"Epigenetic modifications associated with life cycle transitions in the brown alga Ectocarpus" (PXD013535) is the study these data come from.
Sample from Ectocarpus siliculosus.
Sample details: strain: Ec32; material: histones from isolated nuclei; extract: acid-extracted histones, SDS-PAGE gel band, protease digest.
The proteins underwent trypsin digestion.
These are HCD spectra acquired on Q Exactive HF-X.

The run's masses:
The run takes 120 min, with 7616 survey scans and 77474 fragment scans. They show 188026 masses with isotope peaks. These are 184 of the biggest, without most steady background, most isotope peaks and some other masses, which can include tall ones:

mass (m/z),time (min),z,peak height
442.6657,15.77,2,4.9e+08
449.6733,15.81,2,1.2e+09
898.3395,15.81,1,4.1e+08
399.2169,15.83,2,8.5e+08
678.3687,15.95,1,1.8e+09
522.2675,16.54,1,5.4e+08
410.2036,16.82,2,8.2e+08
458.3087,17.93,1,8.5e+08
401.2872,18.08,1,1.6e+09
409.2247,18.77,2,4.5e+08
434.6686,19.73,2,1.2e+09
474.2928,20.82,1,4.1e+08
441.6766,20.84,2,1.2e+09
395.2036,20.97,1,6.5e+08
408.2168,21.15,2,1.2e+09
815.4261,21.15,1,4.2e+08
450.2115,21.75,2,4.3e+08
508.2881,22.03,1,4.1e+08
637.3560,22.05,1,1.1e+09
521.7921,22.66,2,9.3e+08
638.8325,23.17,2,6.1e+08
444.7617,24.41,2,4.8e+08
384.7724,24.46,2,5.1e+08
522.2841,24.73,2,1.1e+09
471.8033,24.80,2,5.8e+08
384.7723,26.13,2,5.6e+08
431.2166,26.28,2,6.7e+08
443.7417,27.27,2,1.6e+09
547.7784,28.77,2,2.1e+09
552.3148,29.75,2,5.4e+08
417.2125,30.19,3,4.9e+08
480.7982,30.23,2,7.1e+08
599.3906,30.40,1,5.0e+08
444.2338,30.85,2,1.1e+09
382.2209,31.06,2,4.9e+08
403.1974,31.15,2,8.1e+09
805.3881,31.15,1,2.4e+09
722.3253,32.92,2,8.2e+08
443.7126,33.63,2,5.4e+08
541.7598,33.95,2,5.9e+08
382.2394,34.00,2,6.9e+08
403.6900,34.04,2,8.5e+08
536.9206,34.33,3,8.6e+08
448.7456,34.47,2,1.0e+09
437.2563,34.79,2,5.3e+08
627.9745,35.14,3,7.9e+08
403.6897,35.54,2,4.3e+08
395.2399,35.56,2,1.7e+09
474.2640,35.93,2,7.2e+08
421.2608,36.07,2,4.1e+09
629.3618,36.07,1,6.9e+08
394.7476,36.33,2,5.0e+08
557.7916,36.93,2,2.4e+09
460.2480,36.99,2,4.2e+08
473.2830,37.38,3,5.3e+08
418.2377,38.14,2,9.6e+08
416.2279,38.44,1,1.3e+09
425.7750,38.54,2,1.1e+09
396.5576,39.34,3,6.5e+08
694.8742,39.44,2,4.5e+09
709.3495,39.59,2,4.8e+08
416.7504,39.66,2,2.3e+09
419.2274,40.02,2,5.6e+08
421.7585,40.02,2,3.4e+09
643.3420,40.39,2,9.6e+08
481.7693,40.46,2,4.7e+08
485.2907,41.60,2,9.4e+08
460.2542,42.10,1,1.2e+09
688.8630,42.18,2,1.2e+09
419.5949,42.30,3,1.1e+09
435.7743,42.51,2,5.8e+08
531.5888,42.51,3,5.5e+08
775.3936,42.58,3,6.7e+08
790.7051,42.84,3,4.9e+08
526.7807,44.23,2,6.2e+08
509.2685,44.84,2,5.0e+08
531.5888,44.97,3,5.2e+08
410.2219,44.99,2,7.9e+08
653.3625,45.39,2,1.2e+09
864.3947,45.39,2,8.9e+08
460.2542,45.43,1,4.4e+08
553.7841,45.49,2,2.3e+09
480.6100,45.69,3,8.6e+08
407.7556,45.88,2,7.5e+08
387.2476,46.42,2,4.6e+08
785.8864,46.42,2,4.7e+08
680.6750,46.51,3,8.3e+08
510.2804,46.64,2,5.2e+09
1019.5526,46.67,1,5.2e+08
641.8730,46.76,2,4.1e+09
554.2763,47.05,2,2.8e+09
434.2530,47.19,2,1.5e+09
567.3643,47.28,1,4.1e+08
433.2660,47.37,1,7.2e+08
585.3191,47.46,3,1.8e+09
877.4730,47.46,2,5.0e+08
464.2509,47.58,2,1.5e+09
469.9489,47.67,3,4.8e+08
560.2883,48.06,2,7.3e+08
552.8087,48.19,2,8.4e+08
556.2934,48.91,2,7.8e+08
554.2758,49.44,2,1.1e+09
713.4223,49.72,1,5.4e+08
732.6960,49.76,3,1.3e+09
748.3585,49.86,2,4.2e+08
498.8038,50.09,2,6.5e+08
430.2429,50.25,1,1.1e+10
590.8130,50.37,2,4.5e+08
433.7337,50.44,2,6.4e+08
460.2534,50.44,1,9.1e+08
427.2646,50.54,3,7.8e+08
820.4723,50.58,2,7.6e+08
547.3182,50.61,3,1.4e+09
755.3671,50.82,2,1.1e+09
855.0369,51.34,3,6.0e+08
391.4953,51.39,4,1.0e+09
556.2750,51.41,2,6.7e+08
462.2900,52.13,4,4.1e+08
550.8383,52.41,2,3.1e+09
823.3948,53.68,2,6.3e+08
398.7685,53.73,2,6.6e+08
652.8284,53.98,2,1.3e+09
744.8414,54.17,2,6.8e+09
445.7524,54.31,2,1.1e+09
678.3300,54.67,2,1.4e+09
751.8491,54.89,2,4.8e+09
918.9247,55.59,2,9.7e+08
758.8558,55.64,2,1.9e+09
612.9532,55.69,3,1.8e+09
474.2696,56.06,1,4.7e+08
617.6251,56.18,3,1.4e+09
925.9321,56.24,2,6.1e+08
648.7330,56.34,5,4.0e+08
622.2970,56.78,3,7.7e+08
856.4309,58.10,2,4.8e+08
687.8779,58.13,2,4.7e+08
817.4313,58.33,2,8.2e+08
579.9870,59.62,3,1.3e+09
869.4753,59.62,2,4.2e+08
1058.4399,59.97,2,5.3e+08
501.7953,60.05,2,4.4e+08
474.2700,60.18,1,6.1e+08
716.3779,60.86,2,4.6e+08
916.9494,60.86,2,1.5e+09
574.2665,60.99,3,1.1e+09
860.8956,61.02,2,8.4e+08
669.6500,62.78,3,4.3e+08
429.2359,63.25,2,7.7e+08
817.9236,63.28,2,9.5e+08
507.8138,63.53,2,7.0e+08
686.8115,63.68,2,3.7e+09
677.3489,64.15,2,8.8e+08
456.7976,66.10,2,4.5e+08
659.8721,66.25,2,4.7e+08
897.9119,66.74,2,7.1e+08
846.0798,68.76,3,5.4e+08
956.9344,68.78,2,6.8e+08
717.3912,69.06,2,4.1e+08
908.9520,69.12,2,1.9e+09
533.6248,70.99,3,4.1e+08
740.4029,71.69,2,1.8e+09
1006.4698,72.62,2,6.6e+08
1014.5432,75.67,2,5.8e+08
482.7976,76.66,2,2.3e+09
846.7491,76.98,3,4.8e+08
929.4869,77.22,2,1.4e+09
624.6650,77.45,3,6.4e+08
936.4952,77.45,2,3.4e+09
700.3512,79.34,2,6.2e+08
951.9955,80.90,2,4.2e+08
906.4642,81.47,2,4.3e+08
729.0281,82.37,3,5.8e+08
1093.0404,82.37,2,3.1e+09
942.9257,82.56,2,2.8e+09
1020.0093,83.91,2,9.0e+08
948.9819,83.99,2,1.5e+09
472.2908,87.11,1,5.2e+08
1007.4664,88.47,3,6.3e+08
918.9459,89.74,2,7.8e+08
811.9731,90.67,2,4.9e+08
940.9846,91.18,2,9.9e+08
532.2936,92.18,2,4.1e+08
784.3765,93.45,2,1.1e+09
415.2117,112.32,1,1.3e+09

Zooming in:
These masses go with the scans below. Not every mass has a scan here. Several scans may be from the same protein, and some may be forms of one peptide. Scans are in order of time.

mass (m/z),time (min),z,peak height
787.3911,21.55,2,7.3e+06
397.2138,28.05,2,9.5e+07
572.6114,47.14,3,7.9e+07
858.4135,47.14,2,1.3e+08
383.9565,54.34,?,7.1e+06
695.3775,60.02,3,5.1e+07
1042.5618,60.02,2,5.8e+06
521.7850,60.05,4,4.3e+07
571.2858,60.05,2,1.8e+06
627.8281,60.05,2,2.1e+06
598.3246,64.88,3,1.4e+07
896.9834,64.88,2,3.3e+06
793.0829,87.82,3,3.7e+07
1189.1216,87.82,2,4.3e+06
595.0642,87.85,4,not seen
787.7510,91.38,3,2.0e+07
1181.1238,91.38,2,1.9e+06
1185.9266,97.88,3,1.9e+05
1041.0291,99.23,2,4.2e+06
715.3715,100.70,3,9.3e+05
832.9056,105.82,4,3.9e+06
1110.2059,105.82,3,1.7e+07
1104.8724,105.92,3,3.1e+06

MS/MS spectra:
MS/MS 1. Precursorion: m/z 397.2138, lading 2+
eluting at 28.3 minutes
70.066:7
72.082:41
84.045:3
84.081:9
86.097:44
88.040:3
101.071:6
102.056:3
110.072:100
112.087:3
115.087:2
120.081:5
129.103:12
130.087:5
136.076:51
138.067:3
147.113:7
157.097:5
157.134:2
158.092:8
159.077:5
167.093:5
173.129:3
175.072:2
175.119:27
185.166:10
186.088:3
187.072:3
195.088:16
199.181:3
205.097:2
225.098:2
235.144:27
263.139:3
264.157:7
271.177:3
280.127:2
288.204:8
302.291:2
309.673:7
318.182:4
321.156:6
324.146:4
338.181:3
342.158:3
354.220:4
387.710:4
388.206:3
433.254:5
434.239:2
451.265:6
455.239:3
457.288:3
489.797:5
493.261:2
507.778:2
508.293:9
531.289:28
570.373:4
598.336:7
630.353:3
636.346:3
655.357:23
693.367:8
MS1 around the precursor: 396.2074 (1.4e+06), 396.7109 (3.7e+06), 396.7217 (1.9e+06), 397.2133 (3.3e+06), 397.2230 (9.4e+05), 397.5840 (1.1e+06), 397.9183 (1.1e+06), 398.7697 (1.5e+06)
Proposed peptide: YVGGELR, 25%; something unlisted, 75%
Source protein: Mitochondrial Processing Peptidase alpha subunit (MPP, D8LCU2), if the peptide is right
Annotation: 72.082 immonium V; 84.045 immonium E-H2O; 86.097 immonium L/I; 102.056 immonium E; 112.087 immonium R-NH3; 129.103 internal-VG-CO; 136.076 immonium Y; 157.097 internal-VG; 158.092 y1-NH3+; 159.077 internal-GE-CO; 175.119 y1+; 187.072 internal-GE; 235.144 a2+; 263.139 b2+; 271.177 y2-NH3+; 288.204 y2+; 388.206 p-H2O++; 531.289 y5+; 630.353 y6+

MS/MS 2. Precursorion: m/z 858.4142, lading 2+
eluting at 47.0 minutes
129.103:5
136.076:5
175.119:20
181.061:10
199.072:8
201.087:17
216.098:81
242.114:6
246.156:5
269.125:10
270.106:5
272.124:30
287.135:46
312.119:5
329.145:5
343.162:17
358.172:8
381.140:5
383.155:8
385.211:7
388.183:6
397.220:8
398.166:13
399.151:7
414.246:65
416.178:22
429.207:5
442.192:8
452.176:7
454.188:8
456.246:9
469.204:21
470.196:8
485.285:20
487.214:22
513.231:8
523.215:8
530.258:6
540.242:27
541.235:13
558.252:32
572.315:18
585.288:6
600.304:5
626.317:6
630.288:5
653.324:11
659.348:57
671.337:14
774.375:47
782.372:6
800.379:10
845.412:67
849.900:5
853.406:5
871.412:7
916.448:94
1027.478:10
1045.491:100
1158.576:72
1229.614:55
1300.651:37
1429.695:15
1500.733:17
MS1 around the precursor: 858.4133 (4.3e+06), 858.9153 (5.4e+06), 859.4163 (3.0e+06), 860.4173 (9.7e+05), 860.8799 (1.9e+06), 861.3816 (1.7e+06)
Proposed peptide: SQAEAALEAADSSAPAAR, 99%
Source protein: Mitochondrial Processing Peptidase alpha subunit (MPP, D8LCU2)
Annotation: 175.119 y1+; 199.072 b2-NH3+; 201.087 internal-AE; 216.098 b2+; 246.156 y2+; 269.125 b3-H2O+; 270.106 b3-NH3+; 272.124 internal-AEA; 287.135 b3+; 329.145 internal-QAE; 343.162 internal-AEAA; 385.211 internal-EAAL; 388.183 a4+; 397.220 y4-NH3+; 398.166 b4-H2O+; 399.151 b4-NH3+; 414.246 y4+; 416.178 b4+; 469.204 b5-H2O+; 485.285 y5+; 487.214 b5+; 530.258 a6+; 540.242 b6-H2O+; 558.252 b6+; 572.315 y6+; 653.324 b7-H2O+; 659.348 y7+; 671.337 b7+; 774.375 y8+; 782.372 b8-H2O+; 800.379 b8+; 845.412 y9+; 849.900 p-NH3++; 853.406 b9-H2O+; 871.412 b9+; 916.448 y10+; 1027.478 y11-H2O+; 1045.491 y11+; 1158.576 y12+; 1229.614 y13+; 1300.651 y14+; 1429.695 y15+; 1500.733 y16+

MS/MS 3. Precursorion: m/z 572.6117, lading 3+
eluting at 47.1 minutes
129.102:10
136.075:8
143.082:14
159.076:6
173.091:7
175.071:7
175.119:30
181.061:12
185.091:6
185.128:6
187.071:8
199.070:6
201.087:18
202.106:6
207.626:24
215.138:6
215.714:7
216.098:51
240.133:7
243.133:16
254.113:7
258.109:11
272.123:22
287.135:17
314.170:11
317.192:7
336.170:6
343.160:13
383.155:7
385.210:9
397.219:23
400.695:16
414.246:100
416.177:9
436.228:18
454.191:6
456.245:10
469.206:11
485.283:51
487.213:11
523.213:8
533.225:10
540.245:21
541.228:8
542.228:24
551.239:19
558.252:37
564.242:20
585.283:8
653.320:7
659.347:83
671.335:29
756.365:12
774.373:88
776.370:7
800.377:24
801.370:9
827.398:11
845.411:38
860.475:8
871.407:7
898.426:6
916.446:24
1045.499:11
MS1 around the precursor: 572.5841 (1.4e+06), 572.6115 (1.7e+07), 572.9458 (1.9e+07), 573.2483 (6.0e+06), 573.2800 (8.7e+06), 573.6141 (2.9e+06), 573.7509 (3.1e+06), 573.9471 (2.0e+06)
Same neutral mass as scan 2, at another charge and at about the same time. Shared peaks include scan 2's y1+, y4+, y5+, y7+, y8+, y9+, y10+ and y11+.
Proposed peptide: SQAEAALEAADSSAPAAR, 99%
Source protein: Mitochondrial Processing Peptidase alpha subunit (MPP, D8LCU2)
Annotation: 143.082 internal-AA; 159.076 internal-SA; 173.091 internal-AE-CO; 175.071 internal-SS; 175.119 y1+; 185.128 internal-AL; 187.071 internal-AD; 199.070 b2-NH3+; 201.087 internal-AE; 207.626 y4++; 215.138 internal-LE-CO; 216.098 b2+; 240.133 internal-APA; 243.133 internal-LE; 254.113 internal-AEA-H2O; 258.109 internal-AAD; 272.123 internal-AEA; 287.135 b3+; 314.170 internal-ALE; 317.192 y3+; 343.160 internal-AEAA; 385.210 internal-EAAL; 397.219 y4-NH3+; 414.246 y4+; 416.177 b4+; 469.206 b5-H2O+; 485.283 y5+; 487.213 b5+; 540.245 b6-H2O+; 541.228 b6-NH3+; 558.252 b6+; 653.320 b7-H2O+; 659.347 y7+; 671.335 b7+; 756.365 y8-H2O+; 774.373 y8+; 800.377 b8+; 827.398 y9-H2O+; 845.411 y9+; 871.407 b9+; 916.446 y10+; 1045.499 y11+

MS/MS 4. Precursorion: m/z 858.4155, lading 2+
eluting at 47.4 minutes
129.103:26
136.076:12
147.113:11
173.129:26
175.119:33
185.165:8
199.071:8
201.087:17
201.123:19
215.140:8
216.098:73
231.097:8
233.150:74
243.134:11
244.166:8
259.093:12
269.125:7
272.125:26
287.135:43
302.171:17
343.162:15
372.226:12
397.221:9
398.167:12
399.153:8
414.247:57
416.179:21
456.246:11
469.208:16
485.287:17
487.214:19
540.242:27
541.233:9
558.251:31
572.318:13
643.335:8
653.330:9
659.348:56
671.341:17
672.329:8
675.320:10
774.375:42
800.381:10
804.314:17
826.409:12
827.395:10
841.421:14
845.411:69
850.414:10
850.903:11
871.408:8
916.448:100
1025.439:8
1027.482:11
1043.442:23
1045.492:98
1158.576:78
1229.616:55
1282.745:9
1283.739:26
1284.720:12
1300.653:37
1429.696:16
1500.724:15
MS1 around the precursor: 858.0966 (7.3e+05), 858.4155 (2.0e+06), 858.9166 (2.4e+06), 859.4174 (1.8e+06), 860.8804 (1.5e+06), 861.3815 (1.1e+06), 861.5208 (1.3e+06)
Same precursor as scan 2 and at about the same time. Recurring here: that scan's y9+, y10+, y11+, y12+, y13+, y14+, y15+ and y16+.
Proposed peptide: SQAEAALEAADSSAPAAR, 99%
Source protein: Mitochondrial Processing Peptidase alpha subunit (MPP, D8LCU2)
Annotation: 175.119 y1+; 199.071 b2-NH3+; 201.087 internal-AE; 215.140 internal-LE-CO; 216.098 b2+; 243.134 internal-LE; 269.125 b3-H2O+; 272.125 internal-AEA; 287.135 b3+; 343.162 internal-AEAA; 397.221 y4-NH3+; 398.167 b4-H2O+; 399.153 b4-NH3+; 414.247 y4+; 416.179 b4+; 469.208 b5-H2O+; 485.287 y5+; 487.214 b5+; 540.242 b6-H2O+; 558.251 b6+; 572.318 y6+; 653.330 b7-H2O+; 659.348 y7+; 671.341 b7+; 774.375 y8+; 800.381 b8+; 827.395 y9-H2O+; 845.411 y9+; 871.408 b9+; 916.448 y10+; 1027.482 y11-H2O+; 1045.492 y11+; 1158.576 y12+; 1229.616 y13+; 1300.653 y14+; 1429.696 y15+; 1500.724 y16+

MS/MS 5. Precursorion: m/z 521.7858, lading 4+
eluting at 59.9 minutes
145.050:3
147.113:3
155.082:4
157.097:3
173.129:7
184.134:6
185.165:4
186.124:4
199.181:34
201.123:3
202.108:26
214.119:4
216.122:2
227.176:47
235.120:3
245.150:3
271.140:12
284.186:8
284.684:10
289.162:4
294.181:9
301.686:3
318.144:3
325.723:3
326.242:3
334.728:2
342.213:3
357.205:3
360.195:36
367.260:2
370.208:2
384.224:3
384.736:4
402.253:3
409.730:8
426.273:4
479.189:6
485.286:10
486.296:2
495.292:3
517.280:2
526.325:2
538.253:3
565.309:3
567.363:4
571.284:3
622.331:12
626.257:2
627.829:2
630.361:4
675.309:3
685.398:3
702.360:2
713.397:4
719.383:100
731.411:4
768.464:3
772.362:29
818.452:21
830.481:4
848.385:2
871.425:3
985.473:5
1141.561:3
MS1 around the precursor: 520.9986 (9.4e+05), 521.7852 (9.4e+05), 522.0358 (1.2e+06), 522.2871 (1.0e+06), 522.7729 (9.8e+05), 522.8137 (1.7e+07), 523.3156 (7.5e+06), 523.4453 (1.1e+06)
Proposed peptide: YKAPGITVIGVNVPHEDFK, 99%
Source protein: Mitochondrial Processing Peptidase alpha subunit (MPP, D8LCU2)
Annotation: 147.113 y1+; 271.140 internal-GVN; 294.181 y2+; 357.205 b7-H2O++; 370.208 internal-GVNV; 384.224 internal-IGVN; 479.189 internal-PHED; 517.280 b5+; 538.253 y4+; 571.284 y10++; 626.257 internal-PHEDF; 627.829 y11++; 630.361 b6+; 675.309 y5+; 713.397 b7-H2O+; 719.383 y13-NH3++; 731.411 b7+; 772.362 y6+; 830.481 b8+; 871.425 y7+; 985.473 y8+; 1141.561 y10+

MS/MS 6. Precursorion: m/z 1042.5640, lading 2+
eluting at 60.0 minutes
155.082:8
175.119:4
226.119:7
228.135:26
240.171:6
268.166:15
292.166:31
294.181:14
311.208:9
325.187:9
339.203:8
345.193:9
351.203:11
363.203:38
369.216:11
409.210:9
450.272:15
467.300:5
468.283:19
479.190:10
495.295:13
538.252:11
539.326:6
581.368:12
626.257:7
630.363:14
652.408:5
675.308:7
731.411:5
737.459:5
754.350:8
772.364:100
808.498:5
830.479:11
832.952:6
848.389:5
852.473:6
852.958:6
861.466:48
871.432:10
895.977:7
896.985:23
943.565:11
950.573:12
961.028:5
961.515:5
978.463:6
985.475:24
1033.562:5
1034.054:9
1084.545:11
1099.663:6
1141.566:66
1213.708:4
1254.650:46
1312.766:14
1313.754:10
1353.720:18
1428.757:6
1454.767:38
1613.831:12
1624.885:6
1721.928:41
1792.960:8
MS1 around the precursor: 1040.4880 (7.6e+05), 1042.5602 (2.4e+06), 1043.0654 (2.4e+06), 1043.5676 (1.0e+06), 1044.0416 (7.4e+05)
Same neutral mass as scan 5, in a different charge state and at about the same time. The peaks in common include that scan's b8+, y2+, y4+, y5+, y6+, y7+, y8+ and y10+.
Proposed peptide: YKAPGITVIGVNVPHEDFK, 99%
Source protein: Mitochondrial Processing Peptidase alpha subunit (MPP, D8LCU2)
Annotation: 155.082 internal-PG; 226.119 internal-APG; 268.166 internal-PGI; 292.166 b2+; 294.181 y2+; 339.203 internal-APGI; 345.193 b3-H2O+; 363.203 b3+; 369.216 internal-PGIT; 409.210 y3+; 468.283 internal-PGITV; 479.190 internal-PHED; 538.252 y4+; 581.368 internal-PGITVI; 626.257 internal-PHEDF; 630.363 b6+; 675.308 y5+; 731.411 b7+; 754.350 y6-H2O+; 772.364 y6+; 830.479 b8+; 852.958 y16-NH3++; 861.466 y16++; 871.432 y7+; 895.977 b17++; 896.985 y17++; 943.565 b9+; 961.028 y18++; 985.475 y8+; 1033.562 p-H2O++; 1034.054 p-NH3++; 1084.545 y9+; 1099.663 b11+; 1141.566 y10+; 1254.650 y11+; 1312.766 b13+; 1353.720 y12+; 1454.767 y13+; 1624.885 y15+; 1721.928 y16+; 1792.960 y17+

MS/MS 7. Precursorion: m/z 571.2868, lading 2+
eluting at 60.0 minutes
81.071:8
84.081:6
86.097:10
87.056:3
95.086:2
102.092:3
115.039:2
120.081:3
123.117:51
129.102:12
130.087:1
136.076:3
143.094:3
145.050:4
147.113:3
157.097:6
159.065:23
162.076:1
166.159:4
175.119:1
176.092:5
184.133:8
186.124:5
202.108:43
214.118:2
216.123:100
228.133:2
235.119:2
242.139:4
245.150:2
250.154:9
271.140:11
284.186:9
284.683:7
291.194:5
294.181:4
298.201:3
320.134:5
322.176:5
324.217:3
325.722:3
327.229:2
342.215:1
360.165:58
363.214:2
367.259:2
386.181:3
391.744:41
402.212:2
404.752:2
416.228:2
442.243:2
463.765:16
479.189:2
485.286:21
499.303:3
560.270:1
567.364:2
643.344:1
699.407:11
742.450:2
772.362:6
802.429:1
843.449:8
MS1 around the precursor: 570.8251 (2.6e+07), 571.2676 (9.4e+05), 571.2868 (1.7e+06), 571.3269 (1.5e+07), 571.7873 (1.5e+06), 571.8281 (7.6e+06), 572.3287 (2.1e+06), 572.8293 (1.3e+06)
Proposed peptide: GVNVPHEDFK, 25%; something unlisted, 75%
Source protein: Mitochondrial Processing Peptidase alpha subunit (MPP, D8LCU2), if the peptide is right
Annotation: 84.081 immonium K-NH3; 87.056 immonium N; 120.081 immonium F; 129.102 a2+; 130.087 y1-NH3+; 147.113 y1+; 157.097 b2+; 271.140 b3+; 294.181 y2+; 772.362 y6+

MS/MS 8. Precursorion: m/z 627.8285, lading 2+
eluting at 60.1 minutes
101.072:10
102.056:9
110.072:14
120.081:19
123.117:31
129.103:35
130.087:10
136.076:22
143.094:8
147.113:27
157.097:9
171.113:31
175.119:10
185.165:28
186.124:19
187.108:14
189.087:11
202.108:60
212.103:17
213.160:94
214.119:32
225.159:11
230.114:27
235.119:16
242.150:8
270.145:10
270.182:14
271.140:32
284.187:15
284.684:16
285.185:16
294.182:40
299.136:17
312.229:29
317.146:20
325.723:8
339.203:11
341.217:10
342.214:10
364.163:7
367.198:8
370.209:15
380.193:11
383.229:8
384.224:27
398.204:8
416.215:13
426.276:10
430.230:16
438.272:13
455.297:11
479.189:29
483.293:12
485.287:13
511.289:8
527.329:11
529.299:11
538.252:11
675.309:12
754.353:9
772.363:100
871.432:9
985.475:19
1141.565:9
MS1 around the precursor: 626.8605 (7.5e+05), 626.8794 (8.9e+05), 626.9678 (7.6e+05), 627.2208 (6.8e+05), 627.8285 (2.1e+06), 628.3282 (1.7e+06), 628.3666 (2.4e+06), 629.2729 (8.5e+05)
Compared with scan 6, this peptide measures about 829.47 Da lighter. The two peak together, so the shorter may have broken off the longer in the ion source. Recurring here: scan 6's y2+, y4+, y5+, y6+, y7+, y8+ and y10+. Shifted by that mass: scan 6's b13+ to 483.293 (b5+ here).
Proposed peptide: IGVNVPHEDFK, 99%
Source protein: Mitochondrial Processing Peptidase alpha subunit (MPP, D8LCU2)
Annotation: 102.056 immonium E; 110.072 immonium H; 120.081 immonium F; 129.103 y1-H2O+; 130.087 y1-NH3+; 147.113 y1+; 171.113 b2+; 270.182 b3+; 271.140 internal-GVN; 294.182 y2+; 364.163 internal-PHE; 367.198 b4-NH3+; 370.209 internal-GVNV; 384.224 b4+; 455.297 a5+; 479.189 internal-PHED; 483.293 b5+; 538.252 y4+; 675.309 y5+; 754.353 y6-H2O+; 772.363 y6+; 871.432 y7+; 985.475 y8+; 1141.565 y10+

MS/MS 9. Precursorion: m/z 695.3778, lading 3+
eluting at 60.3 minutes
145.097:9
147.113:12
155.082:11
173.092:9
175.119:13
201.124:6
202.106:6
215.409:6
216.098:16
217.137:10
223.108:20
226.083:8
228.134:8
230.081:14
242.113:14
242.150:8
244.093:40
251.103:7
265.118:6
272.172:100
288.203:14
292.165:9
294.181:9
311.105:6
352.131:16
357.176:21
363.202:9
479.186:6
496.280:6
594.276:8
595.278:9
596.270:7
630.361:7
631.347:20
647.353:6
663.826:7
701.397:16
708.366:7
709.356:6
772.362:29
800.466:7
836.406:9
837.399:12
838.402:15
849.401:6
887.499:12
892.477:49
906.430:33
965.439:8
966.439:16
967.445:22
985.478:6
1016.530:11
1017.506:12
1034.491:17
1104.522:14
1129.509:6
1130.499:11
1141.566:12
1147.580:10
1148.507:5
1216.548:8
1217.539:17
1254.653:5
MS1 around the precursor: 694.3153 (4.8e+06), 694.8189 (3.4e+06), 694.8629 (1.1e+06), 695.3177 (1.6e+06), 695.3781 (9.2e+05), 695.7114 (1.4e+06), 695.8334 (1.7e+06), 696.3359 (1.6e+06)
The same neutral mass as scan 6, in a different charge state and at about the same time. The peaks in common include scan 6's b2+, b3+, b6+, y2+, y6+, y8+, y10+ and y11+.
Proposed peptide: YKAPGITVIGVNVPHEDFK, 90%
Source protein: Mitochondrial Processing Peptidase alpha subunit (MPP, D8LCU2)
Annotation: 147.113 y1+; 292.165 b2+; 294.181 y2+; 363.202 b3+; 630.361 b6+; 772.362 y6+; 985.478 y8+; 1141.566 y10+; 1254.653 y11+
Likely co-fragmented peptide: NELQGSDLFDPR/2 at m/z 695.84, with 175.119 y1+; 244.093 b2+; 272.172 y2+; 357.176 b3+; 647.353 y5+; 906.430 y8+; 1034.491 y9+; 1147.580 y10+; 1216.548 b11+

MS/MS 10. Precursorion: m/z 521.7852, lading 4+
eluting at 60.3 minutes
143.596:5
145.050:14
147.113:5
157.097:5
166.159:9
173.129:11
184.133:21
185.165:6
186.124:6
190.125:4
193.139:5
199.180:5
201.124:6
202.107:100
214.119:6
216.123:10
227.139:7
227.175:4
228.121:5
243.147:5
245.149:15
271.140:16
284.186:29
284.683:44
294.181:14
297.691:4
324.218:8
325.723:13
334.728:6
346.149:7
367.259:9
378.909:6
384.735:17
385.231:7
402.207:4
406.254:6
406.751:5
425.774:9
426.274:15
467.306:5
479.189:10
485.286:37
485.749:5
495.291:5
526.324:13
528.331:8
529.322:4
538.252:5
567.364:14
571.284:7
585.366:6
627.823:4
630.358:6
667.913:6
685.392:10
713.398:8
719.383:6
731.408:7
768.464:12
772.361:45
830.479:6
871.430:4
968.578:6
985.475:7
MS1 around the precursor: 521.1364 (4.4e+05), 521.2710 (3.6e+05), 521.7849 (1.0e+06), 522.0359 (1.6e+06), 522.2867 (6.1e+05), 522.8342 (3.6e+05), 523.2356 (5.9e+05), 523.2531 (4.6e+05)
Same neutral mass as scan 9, in a different charge state and at about the same time. Shared peaks include that scan's b6+, y1+, y2+, y6+ and y8+.
Proposed peptide: YKAPGITVIGVNVPHEDFK, 99%
Source protein: Mitochondrial Processing Peptidase alpha subunit (MPP, D8LCU2)
Annotation: 147.113 y1+; 294.181 y2+; 538.252 y4+; 571.284 y10++; 627.823 y11++; 630.358 b6+; 713.398 b7-H2O+; 731.408 b7+; 772.361 y6+; 830.479 b8+; 871.430 y7+; 985.475 y8+

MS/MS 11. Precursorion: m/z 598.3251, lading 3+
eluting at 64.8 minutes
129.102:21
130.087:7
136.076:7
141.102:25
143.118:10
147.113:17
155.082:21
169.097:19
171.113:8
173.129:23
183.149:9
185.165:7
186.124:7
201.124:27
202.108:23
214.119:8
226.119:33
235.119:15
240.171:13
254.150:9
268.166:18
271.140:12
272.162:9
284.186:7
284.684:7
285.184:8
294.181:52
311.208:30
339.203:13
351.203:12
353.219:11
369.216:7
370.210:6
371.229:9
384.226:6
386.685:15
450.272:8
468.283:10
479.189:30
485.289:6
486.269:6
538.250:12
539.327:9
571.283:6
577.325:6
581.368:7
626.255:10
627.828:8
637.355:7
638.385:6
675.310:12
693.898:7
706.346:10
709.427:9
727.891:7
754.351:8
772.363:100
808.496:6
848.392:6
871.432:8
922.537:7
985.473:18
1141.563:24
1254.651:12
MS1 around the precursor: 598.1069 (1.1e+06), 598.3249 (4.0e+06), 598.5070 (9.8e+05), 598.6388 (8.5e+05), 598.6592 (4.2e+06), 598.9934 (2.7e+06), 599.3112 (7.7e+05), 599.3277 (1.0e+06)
Against scan 9, this peptide measures about 291.16 Da lighter. The peaks in common include that scan's y1+, y2+, y6+, y8+, y10+ and y11+. Moved by the same mass: scan 9's b6+ to 339.203 (b4+ here).
Proposed peptide: APGITVIGVNVPHEDFK, 99%
Source protein: Mitochondrial Processing Peptidase alpha subunit (MPP, D8LCU2)
Annotation: 129.102 y1-H2O+; 130.087 y1-NH3+; 141.102 a2+; 143.118 internal-GI-CO; 147.113 y1+; 155.082 internal-PG; 169.097 b2+; 171.113 internal-GI; 173.129 internal-TV-CO; 186.124 internal-VN-CO; 201.124 internal-TV; 214.119 internal-VN; 226.119 b3+; 235.119 internal-PH; 254.150 internal-GIT-H2O; 268.166 internal-PGI; 271.140 internal-GVN; 272.162 internal-GIT; 294.181 y2+; 311.208 a4+; 339.203 b4+; 369.216 internal-PGIT; 370.210 internal-GVNV; 371.229 internal-GITV; 384.226 internal-IGVN; 386.685 y6++; 468.283 internal-PGITV; 479.189 internal-PHED; 538.250 y4+; 571.283 y10++; 581.368 internal-PGITVI; 626.255 internal-PHEDF; 627.828 y11++; 675.310 y5+; 709.427 b8+; 727.891 y13++; 754.351 y6-H2O+; 772.363 y6+; 808.496 b9+; 871.432 y7+; 922.537 b10+; 985.473 y8+; 1141.563 y10+; 1254.651 y11+

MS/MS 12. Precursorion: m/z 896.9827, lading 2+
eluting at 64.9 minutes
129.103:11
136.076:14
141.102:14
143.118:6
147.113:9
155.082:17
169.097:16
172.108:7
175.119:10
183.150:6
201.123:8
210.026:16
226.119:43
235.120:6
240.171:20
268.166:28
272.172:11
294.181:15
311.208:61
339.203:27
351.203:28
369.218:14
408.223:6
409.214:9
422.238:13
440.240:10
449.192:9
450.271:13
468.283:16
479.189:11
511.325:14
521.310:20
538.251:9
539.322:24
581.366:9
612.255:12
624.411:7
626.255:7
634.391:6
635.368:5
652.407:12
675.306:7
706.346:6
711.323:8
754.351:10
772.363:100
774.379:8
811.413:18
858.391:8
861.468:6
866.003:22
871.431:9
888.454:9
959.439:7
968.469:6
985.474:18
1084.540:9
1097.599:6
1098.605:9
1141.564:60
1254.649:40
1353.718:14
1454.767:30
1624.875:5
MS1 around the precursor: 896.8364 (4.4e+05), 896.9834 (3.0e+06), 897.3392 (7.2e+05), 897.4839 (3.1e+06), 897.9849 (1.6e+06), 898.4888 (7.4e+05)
The same neutral mass as scan 11, at another charge and at about the same time. Shared peaks include scan 11's y2+, y4+, y5+, y6+, y7+, y8+, y10+ and y11+.
Proposed peptide: APGITVIGVNVPHEDFK, 99%
Source protein: Mitochondrial Processing Peptidase alpha subunit (MPP, D8LCU2)
Annotation: 129.103 y1-H2O+; 141.102 a2+; 147.113 y1+; 155.082 internal-PG; 169.097 b2+; 201.123 internal-TV; 226.119 b3+; 235.120 internal-PH; 268.166 internal-PGI; 294.181 y2+; 311.208 a4+; 339.203 b4+; 422.238 b5-H2O+; 468.283 internal-PGITV; 479.189 internal-PHED; 511.325 a6+; 521.310 b6-H2O+; 538.251 y4+; 539.322 b6+; 581.366 internal-PGITVI; 624.411 a7+; 626.255 internal-PHEDF; 634.391 b7-H2O+; 652.407 b7+; 675.306 y5+; 754.351 y6-H2O+; 772.363 y6+; 861.468 y16++; 871.431 y7+; 985.474 y8+; 1084.540 y9+; 1141.564 y10+; 1254.649 y11+; 1353.718 y12+; 1454.767 y13+; 1624.875 y15+

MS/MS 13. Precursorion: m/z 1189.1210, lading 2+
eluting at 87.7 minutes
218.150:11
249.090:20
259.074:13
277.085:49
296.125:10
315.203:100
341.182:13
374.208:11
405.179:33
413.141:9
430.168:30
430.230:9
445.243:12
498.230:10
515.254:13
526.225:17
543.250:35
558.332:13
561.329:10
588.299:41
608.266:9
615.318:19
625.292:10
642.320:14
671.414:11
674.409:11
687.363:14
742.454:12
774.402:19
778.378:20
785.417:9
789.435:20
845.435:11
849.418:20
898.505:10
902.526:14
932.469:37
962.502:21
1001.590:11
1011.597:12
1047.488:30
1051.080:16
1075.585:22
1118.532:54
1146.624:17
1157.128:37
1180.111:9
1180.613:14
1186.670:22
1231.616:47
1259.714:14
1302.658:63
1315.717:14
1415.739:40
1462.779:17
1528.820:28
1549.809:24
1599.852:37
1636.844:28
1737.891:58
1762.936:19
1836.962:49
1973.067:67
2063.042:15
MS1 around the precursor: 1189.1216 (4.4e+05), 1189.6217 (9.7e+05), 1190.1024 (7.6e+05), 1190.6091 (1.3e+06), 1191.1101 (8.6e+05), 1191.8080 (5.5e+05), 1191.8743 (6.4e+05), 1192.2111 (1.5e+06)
Proposed peptide: M[+15.9949]EKPLYALLALADSASVGTDPAK, 99%
Source protein: Mitochondrial Processing Peptidase alpha subunit (MPP, D8LCU2)
Annotation: 218.150 y2+; 249.090 a2+; 259.074 b2-H2O+; 277.085 b2+; 315.203 y3+; 341.182 b3-CH4SO+; 374.208 internal-PLY; 405.179 b3+; 430.230 y4+; 445.243 internal-PLYA; 558.332 internal-PLYAL; 588.299 y6+; 615.318 b5+; 671.414 internal-PLYALL; 687.363 y7+; 774.402 y8+; 778.378 b6+; 785.417 b7-CH4SO+; 845.435 y9+; 849.418 b7+; 898.505 b8-CH4SO+; 932.469 y10+; 962.502 b8+; 1047.488 y11+; 1051.080 y21++; 1075.585 b9+; 1118.532 y12+; 1146.624 b10+; 1157.128 p-CH4SO++; 1180.111 p-H2O++; 1180.613 p-NH3++; 1231.616 y13+; 1259.714 b11+; 1302.658 y14+; 1415.739 y15+; 1528.820 y16+; 1599.852 y17+; 1762.936 y18+; 1973.067 y20+; 2063.042 b20+

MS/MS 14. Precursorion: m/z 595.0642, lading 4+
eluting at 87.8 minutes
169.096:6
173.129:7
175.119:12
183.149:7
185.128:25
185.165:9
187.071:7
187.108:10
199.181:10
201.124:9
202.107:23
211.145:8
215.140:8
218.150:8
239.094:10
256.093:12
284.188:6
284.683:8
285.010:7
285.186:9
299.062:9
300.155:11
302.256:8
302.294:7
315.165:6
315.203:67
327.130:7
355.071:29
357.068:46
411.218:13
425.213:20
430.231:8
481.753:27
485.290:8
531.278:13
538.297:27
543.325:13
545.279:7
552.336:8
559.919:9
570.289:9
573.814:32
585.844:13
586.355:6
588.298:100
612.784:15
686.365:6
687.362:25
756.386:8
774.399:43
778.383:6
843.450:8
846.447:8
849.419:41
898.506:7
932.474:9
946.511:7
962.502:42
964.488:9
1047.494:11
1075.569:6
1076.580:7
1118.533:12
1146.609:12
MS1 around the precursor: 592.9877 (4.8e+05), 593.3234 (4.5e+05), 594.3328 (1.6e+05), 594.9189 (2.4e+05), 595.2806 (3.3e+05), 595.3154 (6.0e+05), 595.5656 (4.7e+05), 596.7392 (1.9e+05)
The same neutral mass as scan 13, in a different charge state and at about the same time. The peaks in common include scan 13's y3+, y4+, y6+, y7+, y8+, y10+, y11+ and y12+.
Proposed peptide: M[+15.9949]EKPLYALLALADSASVGTDPAK, 99%
Source protein: Mitochondrial Processing Peptidase alpha subunit (MPP, D8LCU2)
Annotation: 169.096 internal-PA; 183.149 internal-PL-CO; 185.128 internal-AL; 187.071 internal-AD; 187.108 internal-SV; 201.124 y2-NH3+; 211.145 internal-PL; 218.150 y2+; 300.155 internal-LAD; 315.165 internal-ASVG; 315.203 y3+; 425.213 b7++; 430.231 y4+; 481.753 b8++; 531.278 y5+; 538.297 b9++; 570.289 y6-H2O+; 573.814 b10++; 588.298 y6+; 687.362 y7+; 756.386 y8-H2O+; 774.399 y8+; 778.383 b6+; 849.419 b7+; 898.506 b8-CH4SO+; 932.474 y10+; 962.502 b8+; 1047.494 y11+; 1118.533 y12+

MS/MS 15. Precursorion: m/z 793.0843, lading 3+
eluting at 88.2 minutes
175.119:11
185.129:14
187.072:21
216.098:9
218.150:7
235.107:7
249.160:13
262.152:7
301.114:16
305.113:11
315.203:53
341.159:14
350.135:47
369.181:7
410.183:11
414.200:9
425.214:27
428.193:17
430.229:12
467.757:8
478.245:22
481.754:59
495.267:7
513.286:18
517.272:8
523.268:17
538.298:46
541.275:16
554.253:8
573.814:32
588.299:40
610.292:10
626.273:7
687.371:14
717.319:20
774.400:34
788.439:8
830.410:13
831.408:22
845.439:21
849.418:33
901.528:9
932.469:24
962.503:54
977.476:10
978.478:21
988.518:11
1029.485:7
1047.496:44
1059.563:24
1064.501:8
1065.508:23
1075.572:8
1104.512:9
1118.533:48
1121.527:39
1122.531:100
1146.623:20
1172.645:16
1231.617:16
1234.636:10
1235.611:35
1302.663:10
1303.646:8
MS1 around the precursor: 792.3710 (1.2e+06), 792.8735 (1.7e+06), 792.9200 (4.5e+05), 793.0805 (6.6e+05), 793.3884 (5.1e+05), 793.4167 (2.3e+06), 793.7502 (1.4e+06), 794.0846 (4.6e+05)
The same neutral mass as scan 14, in a different charge state and at about the same time. Shared peaks include scan 14's y3+, y4+, y6+, y7+, y8+, y10+, y11+ and y12+.
Proposed peptide: M[+15.9949]EKPLYALLALADSASVGTDPAK, 99%
Source protein: Mitochondrial Processing Peptidase alpha subunit (MPP, D8LCU2)
Annotation: 185.129 internal-AL; 187.072 internal-AD; 218.150 y2+; 235.107 internal-YA; 315.203 y3+; 425.214 b7++; 430.229 y4+; 481.754 b8++; 538.298 b9++; 573.814 b10++; 588.299 y6+; 687.371 y7+; 774.400 y8+; 831.408 b7-H2O+; 845.439 y9+; 849.418 b7+; 932.469 y10+; 962.503 b8+; 1029.485 y11-H2O+; 1047.496 y11+; 1118.533 y12+; 1146.623 b10+; 1231.617 y13+; 1302.663 y14+

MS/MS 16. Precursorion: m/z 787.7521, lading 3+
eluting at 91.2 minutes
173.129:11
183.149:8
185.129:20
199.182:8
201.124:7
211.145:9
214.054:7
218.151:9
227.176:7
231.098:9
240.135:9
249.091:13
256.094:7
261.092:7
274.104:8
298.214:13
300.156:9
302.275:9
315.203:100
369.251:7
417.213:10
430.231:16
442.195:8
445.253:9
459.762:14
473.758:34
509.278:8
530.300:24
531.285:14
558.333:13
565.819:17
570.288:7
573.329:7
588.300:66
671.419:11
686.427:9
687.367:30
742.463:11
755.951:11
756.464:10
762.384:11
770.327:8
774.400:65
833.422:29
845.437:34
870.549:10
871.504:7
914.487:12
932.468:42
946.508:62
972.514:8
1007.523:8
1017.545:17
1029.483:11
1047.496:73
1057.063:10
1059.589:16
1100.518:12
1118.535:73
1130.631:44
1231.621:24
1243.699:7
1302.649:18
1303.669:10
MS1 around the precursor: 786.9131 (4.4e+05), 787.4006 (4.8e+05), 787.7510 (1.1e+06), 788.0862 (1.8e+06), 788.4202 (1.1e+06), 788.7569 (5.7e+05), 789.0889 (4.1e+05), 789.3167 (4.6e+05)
Against scan 13, the neutral mass is about 15.99 Da lighter. Recurring here: that scan's y7+, y8+, y9+, y10+, y11+, y12+, y13+ and y14+. Shifted by that mass: scan 13's b2+ to 261.092, b6+ to 762.384, b7+ to 833.422, b8+ to 946.508, b9+ to 1059.589.
Proposed peptide: MEKPLYALLALADSASVGTDPAK, 99%
Source protein: Mitochondrial Processing Peptidase alpha subunit (MPP, D8LCU2)
Annotation: 183.149 internal-PL-CO; 185.129 internal-AL; 199.182 internal-LL-CO; 201.124 y2-NH3+; 211.145 internal-PL; 218.151 y2+; 227.176 internal-LL; 256.094 internal-ADS-H2O; 261.092 b2+; 274.104 internal-ADS; 298.214 internal-ALL; 300.156 internal-LAD; 315.203 y3+; 369.251 internal-ALLA; 417.213 b7++; 430.231 y4+; 473.758 b8++; 530.300 b9++; 558.333 internal-PLYAL; 565.819 b10++; 570.288 y6-H2O+; 588.300 y6+; 687.367 y7+; 762.384 b6+; 774.400 y8+; 833.422 b7+; 845.437 y9+; 932.468 y10+; 946.508 b8+; 1029.483 y11-H2O+; 1047.496 y11+; 1059.589 b9+; 1100.518 y12-H2O+; 1118.535 y12+; 1130.631 b10+; 1231.621 y13+; 1302.649 y14+

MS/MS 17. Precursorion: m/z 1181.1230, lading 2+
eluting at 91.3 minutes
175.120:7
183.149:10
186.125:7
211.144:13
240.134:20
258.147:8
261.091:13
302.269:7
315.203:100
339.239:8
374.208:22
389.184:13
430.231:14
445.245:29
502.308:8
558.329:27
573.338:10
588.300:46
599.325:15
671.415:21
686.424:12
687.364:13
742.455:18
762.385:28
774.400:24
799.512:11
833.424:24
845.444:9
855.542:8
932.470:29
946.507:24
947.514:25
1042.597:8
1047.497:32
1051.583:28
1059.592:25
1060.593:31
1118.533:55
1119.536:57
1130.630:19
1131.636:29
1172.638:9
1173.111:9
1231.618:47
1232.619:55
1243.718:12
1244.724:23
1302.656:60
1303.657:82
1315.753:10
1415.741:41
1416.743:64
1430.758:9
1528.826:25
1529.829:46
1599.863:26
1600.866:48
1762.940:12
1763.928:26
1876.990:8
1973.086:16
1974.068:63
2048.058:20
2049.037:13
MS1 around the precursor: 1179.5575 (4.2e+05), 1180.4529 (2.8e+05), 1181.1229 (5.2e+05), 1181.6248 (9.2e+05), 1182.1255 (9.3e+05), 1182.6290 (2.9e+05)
Same neutral mass as scan 16, at another charge and at about the same time. Shared peaks include that scan's y7+, y8+, y9+, y10+, y11+, y12+, y13+ and y14+.
Proposed peptide: MEKPLYALLALADSASVGTDPAK, 99%
Source protein: Mitochondrial Processing Peptidase alpha subunit (MPP, D8LCU2)
Annotation: 183.149 internal-PL-CO; 211.144 internal-PL; 240.134 internal-EK-H2O; 258.147 internal-EK; 261.091 b2+; 315.203 y3+; 339.239 internal-KPL; 374.208 internal-PLY; 389.184 b3+; 430.231 y4+; 445.245 internal-PLYA; 558.329 internal-PLYAL; 588.300 y6+; 599.325 b5+; 671.415 internal-PLYALL; 687.364 y7+; 762.385 b6+; 774.400 y8+; 833.424 b7+; 845.444 y9+; 932.470 y10+; 946.507 b8+; 947.514 b8+ M+1; 1047.497 y11+; 1059.592 b9+; 1060.593 b9+ M+1; 1118.533 y12+; 1119.536 y12+ M+1; 1130.630 b10+; 1231.618 y13+; 1232.619 y13+ M+1; 1243.718 b11+; 1302.656 y14+; 1303.657 y14+ M+1; 1415.741 y15+; 1416.743 y15+ M+1; 1528.826 y16+; 1529.829 y16+ M+1; 1599.863 y17+; 1600.866 y17+ M+1; 1762.940 y18+

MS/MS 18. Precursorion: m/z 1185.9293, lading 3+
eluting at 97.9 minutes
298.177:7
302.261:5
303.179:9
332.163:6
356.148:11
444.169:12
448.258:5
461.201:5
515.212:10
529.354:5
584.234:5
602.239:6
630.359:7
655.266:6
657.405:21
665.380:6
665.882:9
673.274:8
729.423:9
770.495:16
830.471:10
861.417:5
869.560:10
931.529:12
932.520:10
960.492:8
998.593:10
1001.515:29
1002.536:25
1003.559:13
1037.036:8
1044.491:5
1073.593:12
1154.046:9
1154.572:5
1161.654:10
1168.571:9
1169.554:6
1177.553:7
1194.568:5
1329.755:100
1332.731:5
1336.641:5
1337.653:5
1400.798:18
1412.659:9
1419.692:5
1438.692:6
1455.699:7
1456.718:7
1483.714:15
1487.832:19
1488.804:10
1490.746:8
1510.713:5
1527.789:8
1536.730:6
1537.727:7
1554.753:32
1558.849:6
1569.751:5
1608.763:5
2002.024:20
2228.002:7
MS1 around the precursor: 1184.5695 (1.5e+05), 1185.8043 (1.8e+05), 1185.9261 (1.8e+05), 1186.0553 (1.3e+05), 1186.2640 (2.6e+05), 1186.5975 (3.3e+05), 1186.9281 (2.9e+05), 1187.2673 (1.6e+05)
Proposed peptide: VKSDVGSTSVSM[+15.9949]AFAAPSGSDASAPAYEVLGALLGAR, 90%
Source protein: Mitochondrial Processing Peptidase alpha subunit (MPP, D8LCU2)
Annotation: 298.177 b3-NH3+; 303.179 y3+; 332.163 internal-PAY; 461.201 internal-PAYE; 515.212 internal-PSGSDA; 529.354 y5+; 657.405 y7+; 665.380 y13++; 665.882 y13++ M+1; 770.495 y8+; 861.417 b9+; 869.560 y9+; 960.492 b10+; 998.593 y10+; 1001.515 y21++; 1037.036 y22++; 1154.046 b25-NH3++; 1161.654 y11+; 1177.553 b12-NH3+; 1194.568 b12+; 1329.755 y13+; 1400.798 y14+; 1412.659 b14+; 1483.714 b15+; 1487.832 y15+; 1490.746 b16-CH4SO+; 1536.730 b16-H2O+; 1537.727 b16-NH3+; 1554.753 b16+; 1558.849 y16+; 2002.024 y21+

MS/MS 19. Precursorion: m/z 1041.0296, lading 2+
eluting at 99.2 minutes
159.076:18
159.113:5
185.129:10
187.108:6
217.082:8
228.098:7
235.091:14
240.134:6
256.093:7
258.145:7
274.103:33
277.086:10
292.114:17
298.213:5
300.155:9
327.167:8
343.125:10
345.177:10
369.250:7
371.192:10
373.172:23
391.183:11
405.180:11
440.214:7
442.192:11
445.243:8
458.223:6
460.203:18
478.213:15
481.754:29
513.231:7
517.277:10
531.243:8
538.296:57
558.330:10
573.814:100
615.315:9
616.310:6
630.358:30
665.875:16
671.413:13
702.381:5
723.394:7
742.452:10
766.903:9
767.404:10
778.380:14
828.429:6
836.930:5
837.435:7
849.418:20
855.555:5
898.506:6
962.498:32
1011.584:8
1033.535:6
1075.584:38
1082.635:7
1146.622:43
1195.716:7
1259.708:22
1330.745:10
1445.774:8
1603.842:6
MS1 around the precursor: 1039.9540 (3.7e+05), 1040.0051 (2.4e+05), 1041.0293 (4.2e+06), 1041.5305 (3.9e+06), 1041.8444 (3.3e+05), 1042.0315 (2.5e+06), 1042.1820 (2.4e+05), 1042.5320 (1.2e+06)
Relative to scan 13, the neutral mass is about 296.18 Da lighter. Shared peaks include that scan's b3+, b5+, b6+, b7+, b8+, b9+, b10+ and b11+. Shifted by that mass: scan 13's y6+ to 292.114 (y3+ here), y7+ to 391.183 (y4+ here), y8+ to 478.213 (y5+ here).
Proposed peptide: M[+15.9949]EKPLYALLALADSASVGTD, 99%
Source protein: Mitochondrial Processing Peptidase alpha subunit (MPP, D8LCU2)
Annotation: 159.076 internal-SA; 159.113 internal-SV-CO; 185.129 internal-AL; 187.108 internal-SV; 217.082 y2-H2O+; 235.091 y2+; 240.134 internal-EK-H2O; 258.145 internal-EK; 274.103 y3-H2O+; 277.086 b2+; 292.114 y3+; 298.213 internal-ALL; 300.155 internal-LAD; 345.177 internal-SASV; 369.250 internal-ALLA; 371.192 internal-ALAD; 373.172 y4-H2O+; 391.183 y4+; 405.180 b3+; 445.243 internal-PLYA; 460.203 y5-H2O+; 478.213 y5+; 531.243 y6-H2O+; 558.330 internal-PLYAL; 573.814 b10++; 615.315 b5+; 630.358 b11++; 665.875 b12++; 671.413 internal-PLYALL; 723.394 b13++; 766.903 b14++; 767.404 b14++ M+1; 778.380 b6+; 836.930 b16-H2O++; 837.435 b16-H2O++ M+1; 849.418 b7+; 898.506 b8-CH4SO+; 962.498 b8+; 1011.584 b9-CH4SO+; 1075.584 b9+; 1146.622 b10+; 1195.716 b11-CH4SO+; 1259.708 b11+; 1330.745 b12+; 1445.774 b13+; 1603.842 b15+

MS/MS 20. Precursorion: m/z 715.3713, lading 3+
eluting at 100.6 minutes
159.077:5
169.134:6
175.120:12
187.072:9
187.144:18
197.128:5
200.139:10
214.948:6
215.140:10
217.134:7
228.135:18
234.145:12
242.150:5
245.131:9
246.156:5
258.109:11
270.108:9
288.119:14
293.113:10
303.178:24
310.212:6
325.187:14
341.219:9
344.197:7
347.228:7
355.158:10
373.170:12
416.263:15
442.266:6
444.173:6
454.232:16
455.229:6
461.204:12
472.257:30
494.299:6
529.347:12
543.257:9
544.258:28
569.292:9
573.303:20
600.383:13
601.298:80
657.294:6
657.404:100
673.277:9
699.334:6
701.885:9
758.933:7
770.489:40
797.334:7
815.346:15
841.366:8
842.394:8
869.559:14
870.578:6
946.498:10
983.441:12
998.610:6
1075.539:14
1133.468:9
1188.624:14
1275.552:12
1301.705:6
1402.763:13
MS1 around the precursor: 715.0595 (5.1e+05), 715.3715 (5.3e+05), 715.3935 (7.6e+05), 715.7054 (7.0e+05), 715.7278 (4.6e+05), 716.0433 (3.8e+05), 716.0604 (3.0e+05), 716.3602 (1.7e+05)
Relative to scan 18, the neutral mass is about 1411.67 Da lighter. Recurring here: scan 18's y3+, y5+, y7+, y8+, y9+ and y10+.
Proposed peptide: AAPSGSDASAPAYEVLGALLGAR, 99%
Source protein: Mitochondrial Processing Peptidase alpha subunit (MPP, D8LCU2)
Annotation: 175.120 y1+; 242.150 internal-LGA; 246.156 y2+; 303.178 y3+; 341.219 internal-VLGA; 416.263 y4+; 444.173 internal-PSGSD; 461.204 internal-PAYE; 529.347 y5+; 600.383 y6+; 657.404 y7+; 770.489 y8+; 869.559 y9+; 983.441 b12+; 998.610 y10+; 1275.552 b14+

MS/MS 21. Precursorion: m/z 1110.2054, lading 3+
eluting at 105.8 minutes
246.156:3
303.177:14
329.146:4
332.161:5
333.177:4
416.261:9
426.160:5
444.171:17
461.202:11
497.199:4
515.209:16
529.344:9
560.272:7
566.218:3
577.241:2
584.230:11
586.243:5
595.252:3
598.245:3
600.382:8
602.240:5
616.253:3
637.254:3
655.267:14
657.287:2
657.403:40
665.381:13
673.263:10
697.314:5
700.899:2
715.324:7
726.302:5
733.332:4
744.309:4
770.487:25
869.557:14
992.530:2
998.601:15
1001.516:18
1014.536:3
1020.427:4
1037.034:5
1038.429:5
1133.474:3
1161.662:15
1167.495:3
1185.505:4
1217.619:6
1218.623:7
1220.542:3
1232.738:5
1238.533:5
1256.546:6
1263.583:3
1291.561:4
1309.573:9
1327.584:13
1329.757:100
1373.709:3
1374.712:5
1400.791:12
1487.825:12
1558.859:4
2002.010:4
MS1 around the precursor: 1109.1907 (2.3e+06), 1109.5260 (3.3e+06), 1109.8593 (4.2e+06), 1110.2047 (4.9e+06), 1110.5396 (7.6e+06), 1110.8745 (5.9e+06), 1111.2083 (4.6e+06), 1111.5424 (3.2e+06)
Compared with scan 18, this peptide measures about 227.17 Da lighter. Recurring here: that scan's y13+, y13++, y14+, y15+, y16+, y21+, y21++ and y22++. Shifted by that mass: that scan's b10+ to 733.332 (b8+ here), b14+ to 1185.505 (b12+ here), b15+ to 1256.546 (b13+ here), b16+ to 1327.584 (b14+ here).
Proposed peptide: SDVGSTSVSM[+15.9949]AFAAPSGSDASAPAYEVLGALLGAR, 99%
Source protein: Mitochondrial Processing Peptidase alpha subunit (MPP, D8LCU2)
Annotation: 246.156 y2+; 303.177 y3+; 329.146 internal-PSGS; 332.161 internal-PAY; 416.261 y4+; 444.171 internal-PSGSD; 461.202 internal-PAYE; 515.209 internal-PSGSDA; 529.344 y5+; 560.272 internal-PAYEV; 600.382 y6+; 616.253 b7-H2O+; 657.403 y7+; 665.381 y13++; 700.899 y14++; 715.324 b8-H2O+; 733.332 b8+; 770.487 y8+; 869.557 y9+; 998.601 y10+; 1001.516 y21++; 1020.427 b11-H2O+; 1037.034 y22++; 1161.662 y11+; 1167.495 b12-H2O+; 1185.505 b12+; 1238.533 b13-H2O+; 1256.546 b13+; 1263.583 b14-CH4SO+; 1309.573 b14-H2O+; 1327.584 b14+; 1329.757 y13+; 1400.791 y14+; 1487.825 y15+; 1558.859 y16+; 2002.010 y21+

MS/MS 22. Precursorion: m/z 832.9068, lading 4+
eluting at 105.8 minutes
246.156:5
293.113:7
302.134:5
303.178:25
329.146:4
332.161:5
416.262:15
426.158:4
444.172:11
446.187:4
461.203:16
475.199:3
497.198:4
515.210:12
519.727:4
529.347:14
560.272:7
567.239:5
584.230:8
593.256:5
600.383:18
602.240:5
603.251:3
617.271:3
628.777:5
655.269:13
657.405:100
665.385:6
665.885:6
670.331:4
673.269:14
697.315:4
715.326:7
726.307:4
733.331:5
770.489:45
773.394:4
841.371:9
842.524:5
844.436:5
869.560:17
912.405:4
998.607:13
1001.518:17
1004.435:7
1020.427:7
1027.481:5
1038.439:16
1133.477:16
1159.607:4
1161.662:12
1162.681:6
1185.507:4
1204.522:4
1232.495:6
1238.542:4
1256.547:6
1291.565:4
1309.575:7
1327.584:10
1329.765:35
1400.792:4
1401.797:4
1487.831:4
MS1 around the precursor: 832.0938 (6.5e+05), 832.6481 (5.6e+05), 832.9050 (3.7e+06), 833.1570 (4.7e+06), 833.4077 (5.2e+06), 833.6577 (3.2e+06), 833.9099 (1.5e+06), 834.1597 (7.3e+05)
The same neutral mass as scan 21, in a different charge state and at about the same time. The peaks in common include that scan's y9+, y10+, y11+, y13+, y13++, y14+, y15+ and y21++.
Proposed peptide: SDVGSTSVSM[+15.9949]AFAAPSGSDASAPAYEVLGALLGAR, 99%
Source protein: Mitochondrial Processing Peptidase alpha subunit (MPP, D8LCU2)
Annotation: 246.156 y2+; 293.113 internal-YE; 302.134 b3+; 303.178 y3+; 329.146 internal-PSGS; 332.161 internal-PAY; 416.262 y4+; 444.172 internal-PSGSD; 446.187 b5+; 461.203 internal-PAYE; 515.210 internal-PSGSDA; 529.347 y5+; 560.272 internal-PAYEV; 600.383 y6+; 657.405 y7+; 665.385 y13++; 665.885 y13++ M+1; 715.326 b8-H2O+; 733.331 b8+; 770.489 y8+; 869.560 y9+; 998.607 y10+; 1001.518 y21++; 1020.427 b11-H2O+; 1038.439 b11+; 1161.662 y11+; 1185.507 b12+; 1238.542 b13-H2O+; 1256.547 b13+; 1309.575 b14-H2O+; 1327.584 b14+; 1329.765 y13+; 1400.792 y14+; 1401.797 y14+ M+1; 1487.831 y15+

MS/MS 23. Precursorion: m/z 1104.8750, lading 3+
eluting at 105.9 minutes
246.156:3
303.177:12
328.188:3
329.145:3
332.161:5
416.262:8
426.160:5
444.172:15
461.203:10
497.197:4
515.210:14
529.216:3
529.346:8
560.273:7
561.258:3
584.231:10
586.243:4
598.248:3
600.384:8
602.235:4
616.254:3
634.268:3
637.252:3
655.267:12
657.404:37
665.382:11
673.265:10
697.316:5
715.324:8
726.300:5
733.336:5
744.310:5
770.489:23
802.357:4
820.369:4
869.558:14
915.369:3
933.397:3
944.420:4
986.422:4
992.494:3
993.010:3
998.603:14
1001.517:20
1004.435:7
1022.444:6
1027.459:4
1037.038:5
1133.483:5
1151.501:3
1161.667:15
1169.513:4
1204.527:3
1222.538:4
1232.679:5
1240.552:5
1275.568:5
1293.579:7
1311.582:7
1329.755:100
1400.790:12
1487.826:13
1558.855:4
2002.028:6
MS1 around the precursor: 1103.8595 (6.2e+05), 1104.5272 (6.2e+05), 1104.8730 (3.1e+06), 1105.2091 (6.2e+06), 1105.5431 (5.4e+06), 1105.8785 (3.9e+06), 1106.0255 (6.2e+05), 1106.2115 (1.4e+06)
Compared with scan 21, this peptide measures about 15.99 Da lighter. Shared peaks include scan 21's y13+, y13++, y14+, y15+, y16+, y21+, y21++ and y22++. Shifted by that mass: that scan's b12+ to 1169.513, b13+ to 1240.552, b14+ to 1311.582.
Proposed peptide: SDVGSTSVSMAFAAPSGSDASAPAYEVLGALLGAR, 99%
Source protein: Mitochondrial Processing Peptidase alpha subunit (MPP, D8LCU2)
Annotation: 246.156 y2+; 303.177 y3+; 329.145 internal-PSGS; 332.161 internal-PAY; 416.262 y4+; 444.172 internal-PSGSD; 461.203 internal-PAYE; 515.210 internal-PSGSDA; 529.346 y5+; 560.273 internal-PAYEV; 600.384 y6+; 616.254 b7-H2O+; 634.268 b7+; 657.404 y7+; 665.382 y13++; 715.324 b8-H2O+; 733.336 b8+; 770.489 y8+; 802.357 b9-H2O+; 820.369 b9+; 869.558 y9+; 933.397 b10-H2O+; 993.010 y21-NH3++; 998.603 y10+; 1001.517 y21++; 1004.435 b11-H2O+; 1022.444 b11+; 1037.038 y22++; 1151.501 b12-H2O+; 1161.667 y11+; 1169.513 b12+; 1222.538 b13-H2O+; 1240.552 b13+; 1293.579 b14-H2O+; 1311.582 b14+; 1329.755 y13+; 1400.790 y14+; 1487.826 y15+; 1558.855 y16+; 2002.028 y21+

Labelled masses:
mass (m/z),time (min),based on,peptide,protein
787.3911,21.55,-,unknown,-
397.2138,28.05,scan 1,YVGGELR (only a guess),"MPP, if the peptide is right"
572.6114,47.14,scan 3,SQAEAALEAADSSAPAAR,MPP
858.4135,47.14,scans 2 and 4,SQAEAALEAADSSAPAAR,MPP
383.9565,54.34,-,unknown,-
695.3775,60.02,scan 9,YKAPGITVIGVNVPHEDFK,MPP
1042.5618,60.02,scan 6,YKAPGITVIGVNVPHEDFK,MPP
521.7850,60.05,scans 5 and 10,YKAPGITVIGVNVPHEDFK,MPP
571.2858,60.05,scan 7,GVNVPHEDFK (only a guess),"MPP, if the peptide is right"
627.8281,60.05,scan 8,IGVNVPHEDFK,MPP
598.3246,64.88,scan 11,APGITVIGVNVPHEDFK,MPP
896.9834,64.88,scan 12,APGITVIGVNVPHEDFK,MPP
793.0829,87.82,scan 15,M[+15.9949]EKPLYALLALADSASVGTDPAK,MPP
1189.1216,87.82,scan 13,M[+15.9949]EKPLYALLALADSASVGTDPAK,MPP
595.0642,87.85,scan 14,M[+15.9949]EKPLYALLALADSASVGTDPAK,MPP
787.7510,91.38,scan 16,MEKPLYALLALADSASVGTDPAK,MPP
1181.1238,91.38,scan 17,MEKPLYALLALADSASVGTDPAK,MPP
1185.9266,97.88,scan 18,VKSDVGSTSVSM[+15.9949]AFAAPSGSDASAPAYEVLGALLGAR,MPP
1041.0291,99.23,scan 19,M[+15.9949]EKPLYALLALADSASVGTD,MPP
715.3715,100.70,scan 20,AAPSGSDASAPAYEVLGALLGAR,MPP
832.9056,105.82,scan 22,SDVGSTSVSM[+15.9949]AFAAPSGSDASAPAYEVLGALLGAR,MPP
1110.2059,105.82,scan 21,SDVGSTSVSM[+15.9949]AFAAPSGSDASAPAYEVLGALLGAR,MPP
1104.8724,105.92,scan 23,SDVGSTSVSMAFAAPSGSDASAPAYEVLGALLGAR,MPP

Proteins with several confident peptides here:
- Scans 2, 3, 4, 5, 6, 8, 9, 10, 11, 12, 13, 14, 15, 16, 17, 18, 19, 20, 21, 22 and 23: 9 peptides of Mitochondrial Processing Peptidase alpha subunit (MPP, D8LCU2). These scans cover residues 230-266, 278-314 and 383-405 of its 451 residues. Scans 1 and 7 may belong here too.